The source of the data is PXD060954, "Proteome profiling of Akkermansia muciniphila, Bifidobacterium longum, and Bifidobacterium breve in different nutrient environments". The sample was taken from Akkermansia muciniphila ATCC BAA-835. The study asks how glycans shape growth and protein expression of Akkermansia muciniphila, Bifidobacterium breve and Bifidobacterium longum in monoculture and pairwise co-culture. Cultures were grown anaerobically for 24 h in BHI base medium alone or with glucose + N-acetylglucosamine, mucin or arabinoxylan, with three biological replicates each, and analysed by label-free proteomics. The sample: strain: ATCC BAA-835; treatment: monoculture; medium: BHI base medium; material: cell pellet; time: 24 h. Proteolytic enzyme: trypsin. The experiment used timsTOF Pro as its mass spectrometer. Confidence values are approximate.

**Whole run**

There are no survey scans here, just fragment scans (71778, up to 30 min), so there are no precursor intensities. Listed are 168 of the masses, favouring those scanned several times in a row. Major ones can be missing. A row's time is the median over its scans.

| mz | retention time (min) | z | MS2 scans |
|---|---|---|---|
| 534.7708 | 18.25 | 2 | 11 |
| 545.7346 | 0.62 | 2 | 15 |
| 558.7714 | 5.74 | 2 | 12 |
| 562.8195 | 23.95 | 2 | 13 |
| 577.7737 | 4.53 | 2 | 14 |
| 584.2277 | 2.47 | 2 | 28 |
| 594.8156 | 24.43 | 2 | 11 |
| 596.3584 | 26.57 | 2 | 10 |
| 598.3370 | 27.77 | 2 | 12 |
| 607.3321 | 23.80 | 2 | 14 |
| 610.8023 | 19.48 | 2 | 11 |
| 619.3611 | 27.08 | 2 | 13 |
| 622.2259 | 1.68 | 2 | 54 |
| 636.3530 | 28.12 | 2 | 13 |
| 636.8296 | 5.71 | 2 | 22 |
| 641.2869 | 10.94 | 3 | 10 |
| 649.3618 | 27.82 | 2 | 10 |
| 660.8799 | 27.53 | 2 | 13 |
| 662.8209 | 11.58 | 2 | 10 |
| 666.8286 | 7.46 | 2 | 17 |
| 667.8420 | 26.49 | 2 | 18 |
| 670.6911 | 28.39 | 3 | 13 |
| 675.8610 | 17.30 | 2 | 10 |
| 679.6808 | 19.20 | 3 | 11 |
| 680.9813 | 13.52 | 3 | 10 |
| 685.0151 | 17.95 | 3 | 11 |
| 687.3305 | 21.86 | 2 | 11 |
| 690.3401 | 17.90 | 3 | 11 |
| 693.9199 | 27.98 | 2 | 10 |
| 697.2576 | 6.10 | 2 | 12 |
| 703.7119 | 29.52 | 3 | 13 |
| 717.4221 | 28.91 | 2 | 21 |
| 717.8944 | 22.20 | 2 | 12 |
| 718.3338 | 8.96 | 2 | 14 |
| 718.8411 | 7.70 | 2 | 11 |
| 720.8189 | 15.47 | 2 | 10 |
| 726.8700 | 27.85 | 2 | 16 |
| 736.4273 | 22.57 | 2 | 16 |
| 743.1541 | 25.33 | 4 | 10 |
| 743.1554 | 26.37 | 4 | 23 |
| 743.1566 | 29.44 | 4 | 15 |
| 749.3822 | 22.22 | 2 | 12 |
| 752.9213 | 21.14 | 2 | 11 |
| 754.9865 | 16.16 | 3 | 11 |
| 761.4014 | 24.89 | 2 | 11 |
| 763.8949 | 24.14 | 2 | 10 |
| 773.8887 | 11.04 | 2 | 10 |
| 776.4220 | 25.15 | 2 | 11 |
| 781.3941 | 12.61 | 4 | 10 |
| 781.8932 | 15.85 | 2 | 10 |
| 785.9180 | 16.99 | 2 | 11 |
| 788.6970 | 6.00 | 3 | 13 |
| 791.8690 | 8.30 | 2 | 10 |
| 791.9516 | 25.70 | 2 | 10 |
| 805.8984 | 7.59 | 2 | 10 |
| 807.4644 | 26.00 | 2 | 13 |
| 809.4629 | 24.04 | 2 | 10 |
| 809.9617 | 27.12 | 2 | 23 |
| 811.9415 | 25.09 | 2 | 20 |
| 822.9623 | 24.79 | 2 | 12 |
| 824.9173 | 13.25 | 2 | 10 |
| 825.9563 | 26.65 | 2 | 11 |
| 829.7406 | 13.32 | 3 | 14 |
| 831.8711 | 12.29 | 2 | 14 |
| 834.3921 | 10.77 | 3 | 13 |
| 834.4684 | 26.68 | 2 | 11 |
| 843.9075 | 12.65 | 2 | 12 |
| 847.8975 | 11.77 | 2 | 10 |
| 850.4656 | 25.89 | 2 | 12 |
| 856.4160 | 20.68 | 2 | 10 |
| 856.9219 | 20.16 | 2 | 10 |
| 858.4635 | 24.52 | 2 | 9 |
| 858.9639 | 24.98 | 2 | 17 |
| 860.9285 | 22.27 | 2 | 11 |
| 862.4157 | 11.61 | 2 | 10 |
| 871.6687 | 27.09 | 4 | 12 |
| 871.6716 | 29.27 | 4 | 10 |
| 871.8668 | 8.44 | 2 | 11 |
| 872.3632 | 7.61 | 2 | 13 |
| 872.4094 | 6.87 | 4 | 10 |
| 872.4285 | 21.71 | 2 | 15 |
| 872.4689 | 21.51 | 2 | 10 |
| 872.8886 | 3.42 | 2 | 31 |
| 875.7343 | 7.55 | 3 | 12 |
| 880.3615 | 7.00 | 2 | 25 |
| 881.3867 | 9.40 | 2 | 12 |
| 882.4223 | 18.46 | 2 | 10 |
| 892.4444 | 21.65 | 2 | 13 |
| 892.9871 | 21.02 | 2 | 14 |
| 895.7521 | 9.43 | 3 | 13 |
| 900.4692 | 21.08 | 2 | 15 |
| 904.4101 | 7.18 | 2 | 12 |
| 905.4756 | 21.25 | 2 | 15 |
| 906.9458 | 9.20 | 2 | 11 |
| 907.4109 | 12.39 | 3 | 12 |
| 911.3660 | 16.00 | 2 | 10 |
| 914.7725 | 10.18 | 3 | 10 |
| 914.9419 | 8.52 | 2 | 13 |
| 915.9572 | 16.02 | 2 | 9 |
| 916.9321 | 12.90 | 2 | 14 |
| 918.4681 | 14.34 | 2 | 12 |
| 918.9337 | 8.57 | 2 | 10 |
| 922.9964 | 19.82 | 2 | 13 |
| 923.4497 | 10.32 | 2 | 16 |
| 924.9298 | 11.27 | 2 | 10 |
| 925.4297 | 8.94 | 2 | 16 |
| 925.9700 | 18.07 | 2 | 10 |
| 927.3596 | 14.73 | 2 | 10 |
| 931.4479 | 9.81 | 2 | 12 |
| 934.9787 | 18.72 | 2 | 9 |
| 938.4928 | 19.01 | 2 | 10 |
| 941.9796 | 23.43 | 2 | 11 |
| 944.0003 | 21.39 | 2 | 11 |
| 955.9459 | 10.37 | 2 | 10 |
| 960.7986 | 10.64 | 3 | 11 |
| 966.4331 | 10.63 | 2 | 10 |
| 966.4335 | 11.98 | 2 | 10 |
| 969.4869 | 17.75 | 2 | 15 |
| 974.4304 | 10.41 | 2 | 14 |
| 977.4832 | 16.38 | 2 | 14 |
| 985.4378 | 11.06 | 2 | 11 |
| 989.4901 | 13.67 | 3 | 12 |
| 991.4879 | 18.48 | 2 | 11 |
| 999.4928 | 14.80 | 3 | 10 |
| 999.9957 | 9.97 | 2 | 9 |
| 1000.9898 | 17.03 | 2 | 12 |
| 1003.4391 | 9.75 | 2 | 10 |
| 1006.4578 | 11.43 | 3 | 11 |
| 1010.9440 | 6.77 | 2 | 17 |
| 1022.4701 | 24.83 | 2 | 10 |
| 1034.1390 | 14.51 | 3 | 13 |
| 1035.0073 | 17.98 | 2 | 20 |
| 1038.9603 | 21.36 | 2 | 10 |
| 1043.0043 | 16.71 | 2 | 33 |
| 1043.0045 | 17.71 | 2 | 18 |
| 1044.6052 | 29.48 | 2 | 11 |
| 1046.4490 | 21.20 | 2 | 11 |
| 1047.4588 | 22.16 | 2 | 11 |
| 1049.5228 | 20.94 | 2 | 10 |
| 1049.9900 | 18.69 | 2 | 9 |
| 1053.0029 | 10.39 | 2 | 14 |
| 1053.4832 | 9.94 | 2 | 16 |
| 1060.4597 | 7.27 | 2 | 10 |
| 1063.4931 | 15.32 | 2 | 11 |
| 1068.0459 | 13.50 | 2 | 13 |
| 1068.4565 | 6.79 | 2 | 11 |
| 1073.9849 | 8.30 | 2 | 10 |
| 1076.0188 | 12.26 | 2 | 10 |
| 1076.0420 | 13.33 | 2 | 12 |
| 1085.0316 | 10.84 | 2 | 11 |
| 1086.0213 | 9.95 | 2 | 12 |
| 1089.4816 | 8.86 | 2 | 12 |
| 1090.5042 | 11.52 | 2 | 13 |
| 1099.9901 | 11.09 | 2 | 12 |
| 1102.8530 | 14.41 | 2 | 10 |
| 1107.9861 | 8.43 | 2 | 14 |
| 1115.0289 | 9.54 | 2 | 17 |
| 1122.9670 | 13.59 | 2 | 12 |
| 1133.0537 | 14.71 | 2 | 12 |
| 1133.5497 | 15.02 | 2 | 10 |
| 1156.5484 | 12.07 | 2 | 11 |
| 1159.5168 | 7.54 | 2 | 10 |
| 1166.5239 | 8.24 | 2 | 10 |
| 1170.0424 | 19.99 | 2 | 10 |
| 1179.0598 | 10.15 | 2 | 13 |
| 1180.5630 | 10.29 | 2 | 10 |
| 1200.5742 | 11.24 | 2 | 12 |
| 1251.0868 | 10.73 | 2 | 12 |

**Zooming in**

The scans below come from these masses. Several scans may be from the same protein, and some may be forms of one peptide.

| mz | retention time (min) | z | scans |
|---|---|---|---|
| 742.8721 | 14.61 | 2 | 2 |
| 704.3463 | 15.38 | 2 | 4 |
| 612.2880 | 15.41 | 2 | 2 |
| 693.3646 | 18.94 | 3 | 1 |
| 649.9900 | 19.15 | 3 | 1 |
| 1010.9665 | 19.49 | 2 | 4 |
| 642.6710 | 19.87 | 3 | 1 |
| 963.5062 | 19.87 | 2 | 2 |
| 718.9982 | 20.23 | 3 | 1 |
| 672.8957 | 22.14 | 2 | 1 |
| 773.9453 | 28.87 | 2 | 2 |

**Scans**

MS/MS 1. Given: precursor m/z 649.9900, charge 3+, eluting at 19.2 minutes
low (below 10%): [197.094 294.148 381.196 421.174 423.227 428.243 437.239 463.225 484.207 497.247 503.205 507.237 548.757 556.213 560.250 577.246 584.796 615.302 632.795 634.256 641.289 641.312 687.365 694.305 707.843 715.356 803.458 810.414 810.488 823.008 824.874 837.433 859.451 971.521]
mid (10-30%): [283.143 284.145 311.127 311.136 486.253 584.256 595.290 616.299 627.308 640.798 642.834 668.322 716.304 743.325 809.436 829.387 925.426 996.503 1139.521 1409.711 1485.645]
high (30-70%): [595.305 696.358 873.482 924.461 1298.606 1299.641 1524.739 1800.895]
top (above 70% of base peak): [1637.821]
Best candidate: FYIDKEEVDLTATEFK
Probability correct: 99%
Runners-up: none
Protein: Two component transcriptional regulator, winged helix family (Amuc_1110, B2UR51)
Identified fragments: y(3) at 423.23 | y(5) at 595.31 | y(6) at 696.36 | y(7) at 809.44 | y(8) at 924.46 | y(11)²⁺ at 641.31 | y(12) at 1409.71 | y(13) at 1524.74 | y(14) at 1637.82 | y(15) at 1800.90 | b(2) at 311.14 | b(7) at 925.43 | b(9) at 1139.52 | y(4)-NH3 at 507.24 | y(11)-NH3²⁺ at 632.80 | y(14)-H2O²⁺ at 810.41 | b(11)-H2O²⁺ at 668.32 | a(2) at 283.14 | internal-IDKE at 486.25

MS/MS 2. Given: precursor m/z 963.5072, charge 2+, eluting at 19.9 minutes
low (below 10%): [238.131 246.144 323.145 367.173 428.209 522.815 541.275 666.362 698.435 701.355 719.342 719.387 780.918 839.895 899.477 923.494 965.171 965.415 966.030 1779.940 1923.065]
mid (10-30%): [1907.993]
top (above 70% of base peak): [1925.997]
Best candidate: AGHTPLAAYDGLTALEVAR
Probability correct: 60%
Runners-up: something unlisted 40%
Protein: Two component transcriptional regulator, winged helix family (Amuc_1110, B2UR51), if the peptide is right
Identified fragments: y(17)²⁺ at 899.48 | b(4) at 367.17 | b(8) at 719.39 | y(13)-H2O²⁺ at 666.36 | y(17)-H2O at 1779.94 | a(3) at 238.13 | precursor at 1926.00

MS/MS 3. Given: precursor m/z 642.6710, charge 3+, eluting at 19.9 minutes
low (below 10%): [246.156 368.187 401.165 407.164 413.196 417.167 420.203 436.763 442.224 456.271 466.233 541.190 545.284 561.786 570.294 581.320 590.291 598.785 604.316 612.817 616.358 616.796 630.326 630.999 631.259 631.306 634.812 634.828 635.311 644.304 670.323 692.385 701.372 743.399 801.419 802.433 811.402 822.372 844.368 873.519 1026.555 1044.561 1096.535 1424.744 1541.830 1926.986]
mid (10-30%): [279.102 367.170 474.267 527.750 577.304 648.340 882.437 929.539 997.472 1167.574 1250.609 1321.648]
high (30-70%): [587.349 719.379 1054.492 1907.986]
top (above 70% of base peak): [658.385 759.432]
Best candidate: AGHTPLAAYDGLTALEVAR
Probability correct: 99%
Runners-up: none
Protein: Two component transcriptional regulator, winged helix family (Amuc_1110, B2UR51)
Identified fragments: y(2) at 246.16 | y(4) at 474.27 | y(5) at 587.35 | y(6) at 658.39 | y(7) at 759.43 | y(8)²⁺ at 436.76 | y(9) at 929.54 | y(10) at 1044.56 | y(11)²⁺ at 604.32 | b(4) at 367.17 | b(6) at 577.30 | b(7) at 648.34 | b(8) at 719.38 | b(9) at 882.44 | b(10) at 997.47 | b(11) at 1054.49 | b(11)²⁺ at 527.75 | b(12) at 1167.57 | b(13)²⁺ at 634.81 | b(14)²⁺ at 670.32 | y(9)-H2O²⁺ at 456.27 | y(10)-H2O at 1026.56 | y(15)-H2O at 1541.83 | b(7)-H2O at 630.33 | b(8)-H2O at 701.37 | b(13)-H2O at 1250.61 | b(14)-H2O at 1321.65 | internal-PLAAYD at 631.31 | b(13)²⁺ 13C at 635.31

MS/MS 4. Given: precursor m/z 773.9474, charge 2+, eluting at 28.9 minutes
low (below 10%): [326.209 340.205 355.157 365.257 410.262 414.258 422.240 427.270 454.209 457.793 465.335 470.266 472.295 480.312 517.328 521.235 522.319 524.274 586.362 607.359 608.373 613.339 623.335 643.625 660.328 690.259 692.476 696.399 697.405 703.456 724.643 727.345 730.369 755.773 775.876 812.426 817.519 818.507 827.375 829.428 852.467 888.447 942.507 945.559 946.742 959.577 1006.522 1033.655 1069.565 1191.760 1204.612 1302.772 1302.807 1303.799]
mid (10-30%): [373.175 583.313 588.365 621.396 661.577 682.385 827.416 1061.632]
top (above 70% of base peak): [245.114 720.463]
Best candidate: no peptide assigned

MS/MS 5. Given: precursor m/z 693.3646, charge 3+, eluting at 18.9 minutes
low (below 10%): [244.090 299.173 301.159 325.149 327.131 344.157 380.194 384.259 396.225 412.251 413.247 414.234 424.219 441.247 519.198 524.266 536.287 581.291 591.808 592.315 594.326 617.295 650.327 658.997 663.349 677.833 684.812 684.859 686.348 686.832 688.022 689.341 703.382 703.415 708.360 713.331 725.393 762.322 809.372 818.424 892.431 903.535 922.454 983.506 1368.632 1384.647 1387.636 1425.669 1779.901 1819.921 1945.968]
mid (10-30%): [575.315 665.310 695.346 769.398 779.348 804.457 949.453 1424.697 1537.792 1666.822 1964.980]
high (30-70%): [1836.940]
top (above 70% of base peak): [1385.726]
Best candidate: IQGLELGADDYVTKPFSPK
Probability correct: 99%
Runners-up: none
Protein: Two component transcriptional regulator, winged helix family (Amuc_1110, B2UR51)
Identified fragments: y(5) at 575.32 | y(6) at 703.42 | y(7) at 804.46 | y(8) at 903.54 | y(13) at 1424.70 | y(14) at 1537.79 | y(14)²⁺ at 769.40 | y(15) at 1666.82 | y(16) at 1779.90 | y(17) at 1836.94 | y(18) at 1964.98 | b(3) at 299.17 | b(4) at 412.25 | y(17)-NH3 at 1819.92 | b(5)-NH3 at 524.27 | a(4) at 384.26 | internal-GAD at 244.09

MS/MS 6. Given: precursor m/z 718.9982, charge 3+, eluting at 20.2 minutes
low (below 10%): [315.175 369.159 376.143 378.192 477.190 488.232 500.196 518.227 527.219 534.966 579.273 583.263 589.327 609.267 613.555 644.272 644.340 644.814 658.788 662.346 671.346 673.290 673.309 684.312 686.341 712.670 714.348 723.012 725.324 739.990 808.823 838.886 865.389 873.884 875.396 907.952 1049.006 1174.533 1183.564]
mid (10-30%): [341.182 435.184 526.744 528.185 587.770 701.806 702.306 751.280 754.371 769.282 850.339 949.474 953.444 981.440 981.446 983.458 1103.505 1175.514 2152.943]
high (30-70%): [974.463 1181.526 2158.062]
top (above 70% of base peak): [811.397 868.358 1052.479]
Best candidate: C[+57.0215]EHTPGSVIAEYGPFTFDK
Probability correct: 99%
Runners-up: none
Protein: Two component transcriptional regulator, winged helix family (Amuc_1110, B2UR51)
Identified fragments: y(6) at 754.37 | y(7) at 811.40 | y(8) at 974.46 | y(9) at 1103.51 | y(10) at 1174.53 | y(10)²⁺ at 587.77 | b(4) at 528.19 | b(7) at 769.28 | b(8) at 868.36 | b(9) at 981.45 | b(10) at 1052.48 | b(10)²⁺ at 526.74 | b(11) at 1181.53 | b(16)²⁺ at 873.88 | b(7)-H2O at 751.28 | b(7)-H2O²⁺ at 376.14 | b(8)-H2O at 850.34 | a(9) at 953.44 | internal-PGSV at 341.18

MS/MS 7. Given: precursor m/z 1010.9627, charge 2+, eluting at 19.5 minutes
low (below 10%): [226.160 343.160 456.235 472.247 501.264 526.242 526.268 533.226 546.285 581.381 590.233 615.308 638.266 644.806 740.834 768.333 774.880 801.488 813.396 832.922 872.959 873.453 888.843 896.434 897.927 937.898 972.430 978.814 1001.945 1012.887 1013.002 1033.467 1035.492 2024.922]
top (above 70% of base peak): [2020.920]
Best candidate: NDLLSC[+57.0215]VWGYSHQAQSR
Probability correct: 90%
Runners-up: none
Protein: Two component transcriptional regulator, winged helix family (Amuc_1110, B2UR51)
Identified fragments: y(7) at 813.40 | y(9) at 1033.47 | y(15)²⁺ at 896.43 | b(3) at 343.16 | b(5)-NH3 at 526.24 | precursor-H2O²⁺ at 1001.95 | precursor at 2020.92

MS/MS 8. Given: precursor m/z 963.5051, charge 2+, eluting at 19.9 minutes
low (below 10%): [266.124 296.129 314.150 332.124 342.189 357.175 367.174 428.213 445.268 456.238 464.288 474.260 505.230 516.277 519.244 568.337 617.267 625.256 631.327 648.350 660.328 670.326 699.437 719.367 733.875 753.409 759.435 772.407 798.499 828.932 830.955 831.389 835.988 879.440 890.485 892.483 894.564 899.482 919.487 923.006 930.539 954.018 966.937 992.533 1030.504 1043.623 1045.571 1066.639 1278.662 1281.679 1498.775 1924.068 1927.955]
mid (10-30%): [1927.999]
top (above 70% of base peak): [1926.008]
The same neutral mass as scan 3, in a different charge state and at about the same time. The peaks in common include scan 3's b(4), b(7), b(14)²⁺, y(4) and y(7).
Best candidate: AGHTPLAAYDGLTALEVAR
Probability correct: 90%
Runners-up: none
Protein: Two component transcriptional regulator, winged helix family (Amuc_1110, B2UR51)
Identified fragments: y(4) at 474.26 | y(7) at 759.44 | y(12) at 1278.66 | y(16)²⁺ at 830.96 | y(17)²⁺ at 899.48 | b(3) at 266.12 | b(4) at 367.17 | b(7) at 648.35 | b(14)²⁺ at 670.33 | y(12)-NH3²⁺ at 631.33 | y(17)-H2O²⁺ at 890.49 | y(18)-NH3²⁺ at 919.49 | precursor at 1926.01

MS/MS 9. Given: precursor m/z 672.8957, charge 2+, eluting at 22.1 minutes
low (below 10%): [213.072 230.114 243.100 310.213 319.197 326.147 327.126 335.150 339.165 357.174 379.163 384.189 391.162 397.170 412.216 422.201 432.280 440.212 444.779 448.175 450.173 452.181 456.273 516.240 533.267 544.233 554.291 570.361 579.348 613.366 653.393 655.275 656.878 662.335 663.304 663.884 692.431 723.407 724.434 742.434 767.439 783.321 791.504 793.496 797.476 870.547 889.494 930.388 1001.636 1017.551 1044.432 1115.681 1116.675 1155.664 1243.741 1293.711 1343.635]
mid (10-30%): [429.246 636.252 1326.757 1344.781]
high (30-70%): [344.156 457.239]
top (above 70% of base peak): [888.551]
Best candidate: TQNIPVIFLTAK
Probability correct: 99%
Runners-up: none
Protein: Two component transcriptional regulator, winged helix family (Amuc_1110, B2UR51)
Identified fragments: y(3) at 319.20 | y(4) at 432.28 | y(5) at 579.35 | y(6) at 692.43 | y(7) at 791.50 | y(8) at 888.55 | y(8)²⁺ at 444.78 | y(9) at 1001.64 | y(10) at 1115.68 | y(11) at 1243.74 | b(2) at 230.11 | b(3) at 344.16 | b(4) at 457.24 | b(5) at 554.29 | y(8)-H2O at 870.55 | y(11)-H2O²⁺ at 613.37 | b(3)-H2O at 326.15 | b(3)-NH3 at 327.13 | b(4)-NH3 at 440.21 | a(4) at 429.25 | precursor-H2O²⁺ at 663.88 | precursor at 1344.78 | internal-IPV at 310.21 | internal-PVIFL at 570.36 | y(10) 13C at 1116.68
Likely co-fragmented peptide: GLENFFWDC[+57.0215]R (2+, m/z 672.29): y(2) at 335.15 | y(3) at 450.17 | y(4) at 636.25 | y(5) at 783.32 | y(6) at 930.39 | y(7) at 1044.43

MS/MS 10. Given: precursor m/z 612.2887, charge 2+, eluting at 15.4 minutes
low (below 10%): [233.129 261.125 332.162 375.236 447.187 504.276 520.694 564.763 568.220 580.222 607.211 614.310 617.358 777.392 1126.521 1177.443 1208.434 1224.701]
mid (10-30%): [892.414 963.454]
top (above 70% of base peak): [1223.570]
Best candidate: PYADC[+57.0215]IETVR
Probability correct: 99%
Runners-up: none
Protein: Two component transcriptional regulator, winged helix family (Amuc_1110, B2UR51)
Identified fragments: y(3) at 375.24 | y(4) at 504.28 | y(5) at 617.36 | y(6) at 777.39 | y(7) at 892.41 | y(8) at 963.45 | y(9) at 1126.52 | b(2) at 261.13 | b(3) at 332.16 | b(4) at 447.19 | b(5) at 607.21 | a(2) at 233.13 | precursor at 1223.57

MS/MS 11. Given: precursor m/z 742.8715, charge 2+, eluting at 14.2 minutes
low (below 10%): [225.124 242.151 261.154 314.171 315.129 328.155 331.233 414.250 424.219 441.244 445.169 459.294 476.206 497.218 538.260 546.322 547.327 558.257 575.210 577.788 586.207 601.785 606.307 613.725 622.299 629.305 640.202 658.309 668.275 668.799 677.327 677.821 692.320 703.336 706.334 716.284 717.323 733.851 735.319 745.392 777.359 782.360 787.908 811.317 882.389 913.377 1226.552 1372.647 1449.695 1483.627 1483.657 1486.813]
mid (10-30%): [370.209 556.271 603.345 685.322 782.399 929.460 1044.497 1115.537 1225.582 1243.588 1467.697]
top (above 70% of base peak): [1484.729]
Best candidate: no reliable match

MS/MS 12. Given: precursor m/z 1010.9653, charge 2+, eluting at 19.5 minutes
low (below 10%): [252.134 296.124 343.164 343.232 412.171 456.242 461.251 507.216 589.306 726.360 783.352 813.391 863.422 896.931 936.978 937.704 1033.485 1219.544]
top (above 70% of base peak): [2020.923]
Same precursor as scan 7 and at about the same time. The peaks in common include scan 7's b(3), y(7) and y(9).
Best candidate: NDLLSC[+57.0215]VWGYSHQAQSR
Probability correct: 99%
Runners-up: none
Protein: Two component transcriptional regulator, winged helix family (Amuc_1110, B2UR51)
Identified fragments: y(4) at 461.25 | y(5) at 589.31 | y(6) at 726.36 | y(7) at 813.39 | y(9) at 1033.49 | y(10) at 1219.54 | y(13)²⁺ at 783.35 | b(3) at 343.16 | b(4) at 456.24 | precursor at 2020.92

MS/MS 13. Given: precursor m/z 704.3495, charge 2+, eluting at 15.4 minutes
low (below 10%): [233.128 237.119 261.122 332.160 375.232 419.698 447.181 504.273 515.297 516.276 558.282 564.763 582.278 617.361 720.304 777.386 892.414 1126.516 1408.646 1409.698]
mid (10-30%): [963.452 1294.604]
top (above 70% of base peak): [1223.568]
Compared with scan 10, this peptide measures about 184.12 Da heavier. Recurring here: scan 10's y(3), y(4), y(5), y(6), y(7), y(8) and y(9). Moved by the same mass: scan 10's b(3) to 516.28 (b(5) here).
Best candidate: LAPYADC[+57.0215]IETVR
Probability correct: 99%
Runners-up: none
Protein: Two component transcriptional regulator, winged helix family (Amuc_1110, B2UR51)
Identified fragments: y(3) at 375.23 | y(4) at 504.27 | y(5) at 617.36 | y(6) at 777.39 | y(7) at 892.41 | y(8) at 963.45 | y(9) at 1126.52 | y(10) at 1223.57 | y(11) at 1294.60 | b(5) at 516.28 | internal-PY-CO at 233.13 | internal-PY at 261.12 | internal-APY at 332.16

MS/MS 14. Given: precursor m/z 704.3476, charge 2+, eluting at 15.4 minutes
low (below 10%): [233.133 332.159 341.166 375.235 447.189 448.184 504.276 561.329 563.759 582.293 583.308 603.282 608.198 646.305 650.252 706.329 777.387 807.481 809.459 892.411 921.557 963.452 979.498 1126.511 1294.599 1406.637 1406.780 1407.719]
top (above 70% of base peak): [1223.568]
Same precursor as scan 13 and at about the same time. Shared peaks include that scan's y(3), y(4), y(6), y(7), y(8), y(9), y(10) and y(11).
Best candidate: LAPYADC[+57.0215]IETVR
Probability correct: 99%
Runners-up: none
Protein: Two component transcriptional regulator, winged helix family (Amuc_1110, B2UR51)
Identified fragments: y(3) at 375.24 | y(4) at 504.28 | y(6) at 777.39 | y(7) at 892.41 | y(8) at 963.45 | y(9) at 1126.51 | y(9)²⁺ at 563.76 | y(10) at 1223.57 | y(11) at 1294.60 | y(10)-H2O²⁺ at 603.28 | internal-APY at 332.16

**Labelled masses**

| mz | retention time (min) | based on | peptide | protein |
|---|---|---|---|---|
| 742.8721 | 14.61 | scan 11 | unlabelled | - |
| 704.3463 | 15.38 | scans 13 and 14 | LAPYADC[+57.0215]IETVR | Two component transcriptional regulator, winged helix family (B2UR51) |
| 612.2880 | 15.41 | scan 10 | PYADC[+57.0215]IETVR | Two component transcriptional regulator, winged helix family (B2UR51) |
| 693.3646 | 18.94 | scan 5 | IQGLELGADDYVTKPFSPK | Two component transcriptional regulator, winged helix family (B2UR51) |
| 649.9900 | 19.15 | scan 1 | FYIDKEEVDLTATEFK | Two component transcriptional regulator, winged helix family (B2UR51) |
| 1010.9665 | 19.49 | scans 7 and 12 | NDLLSC[+57.0215]VWGYSHQAQSR | Two component transcriptional regulator, winged helix family (B2UR51) |
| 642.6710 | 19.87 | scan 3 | AGHTPLAAYDGLTALEVAR | Two component transcriptional regulator, winged helix family (B2UR51) |
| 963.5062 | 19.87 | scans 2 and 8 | AGHTPLAAYDGLTALEVAR | Two component transcriptional regulator, winged helix family (B2UR51) |
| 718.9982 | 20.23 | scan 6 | C[+57.0215]EHTPGSVIAEYGPFTFDK | Two component transcriptional regulator, winged helix family (B2UR51) |
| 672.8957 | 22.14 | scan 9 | TQNIPVIFLTAK | Two component transcriptional regulator, winged helix family (B2UR51) |
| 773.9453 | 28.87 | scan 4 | unlabelled | - |

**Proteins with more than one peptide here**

- Scans 1, 3, 5, 6, 7, 8, 9, 10, 12, 13 and 14: 8 peptides of Two component transcriptional regulator, winged helix family (Amuc_1110, B2UR51). These scans cover residues 24-42, 73-84, 91-109, 122-140, 145-160, 176-192 and 205-216 of its 234 residues. Scan 2 may belong here too.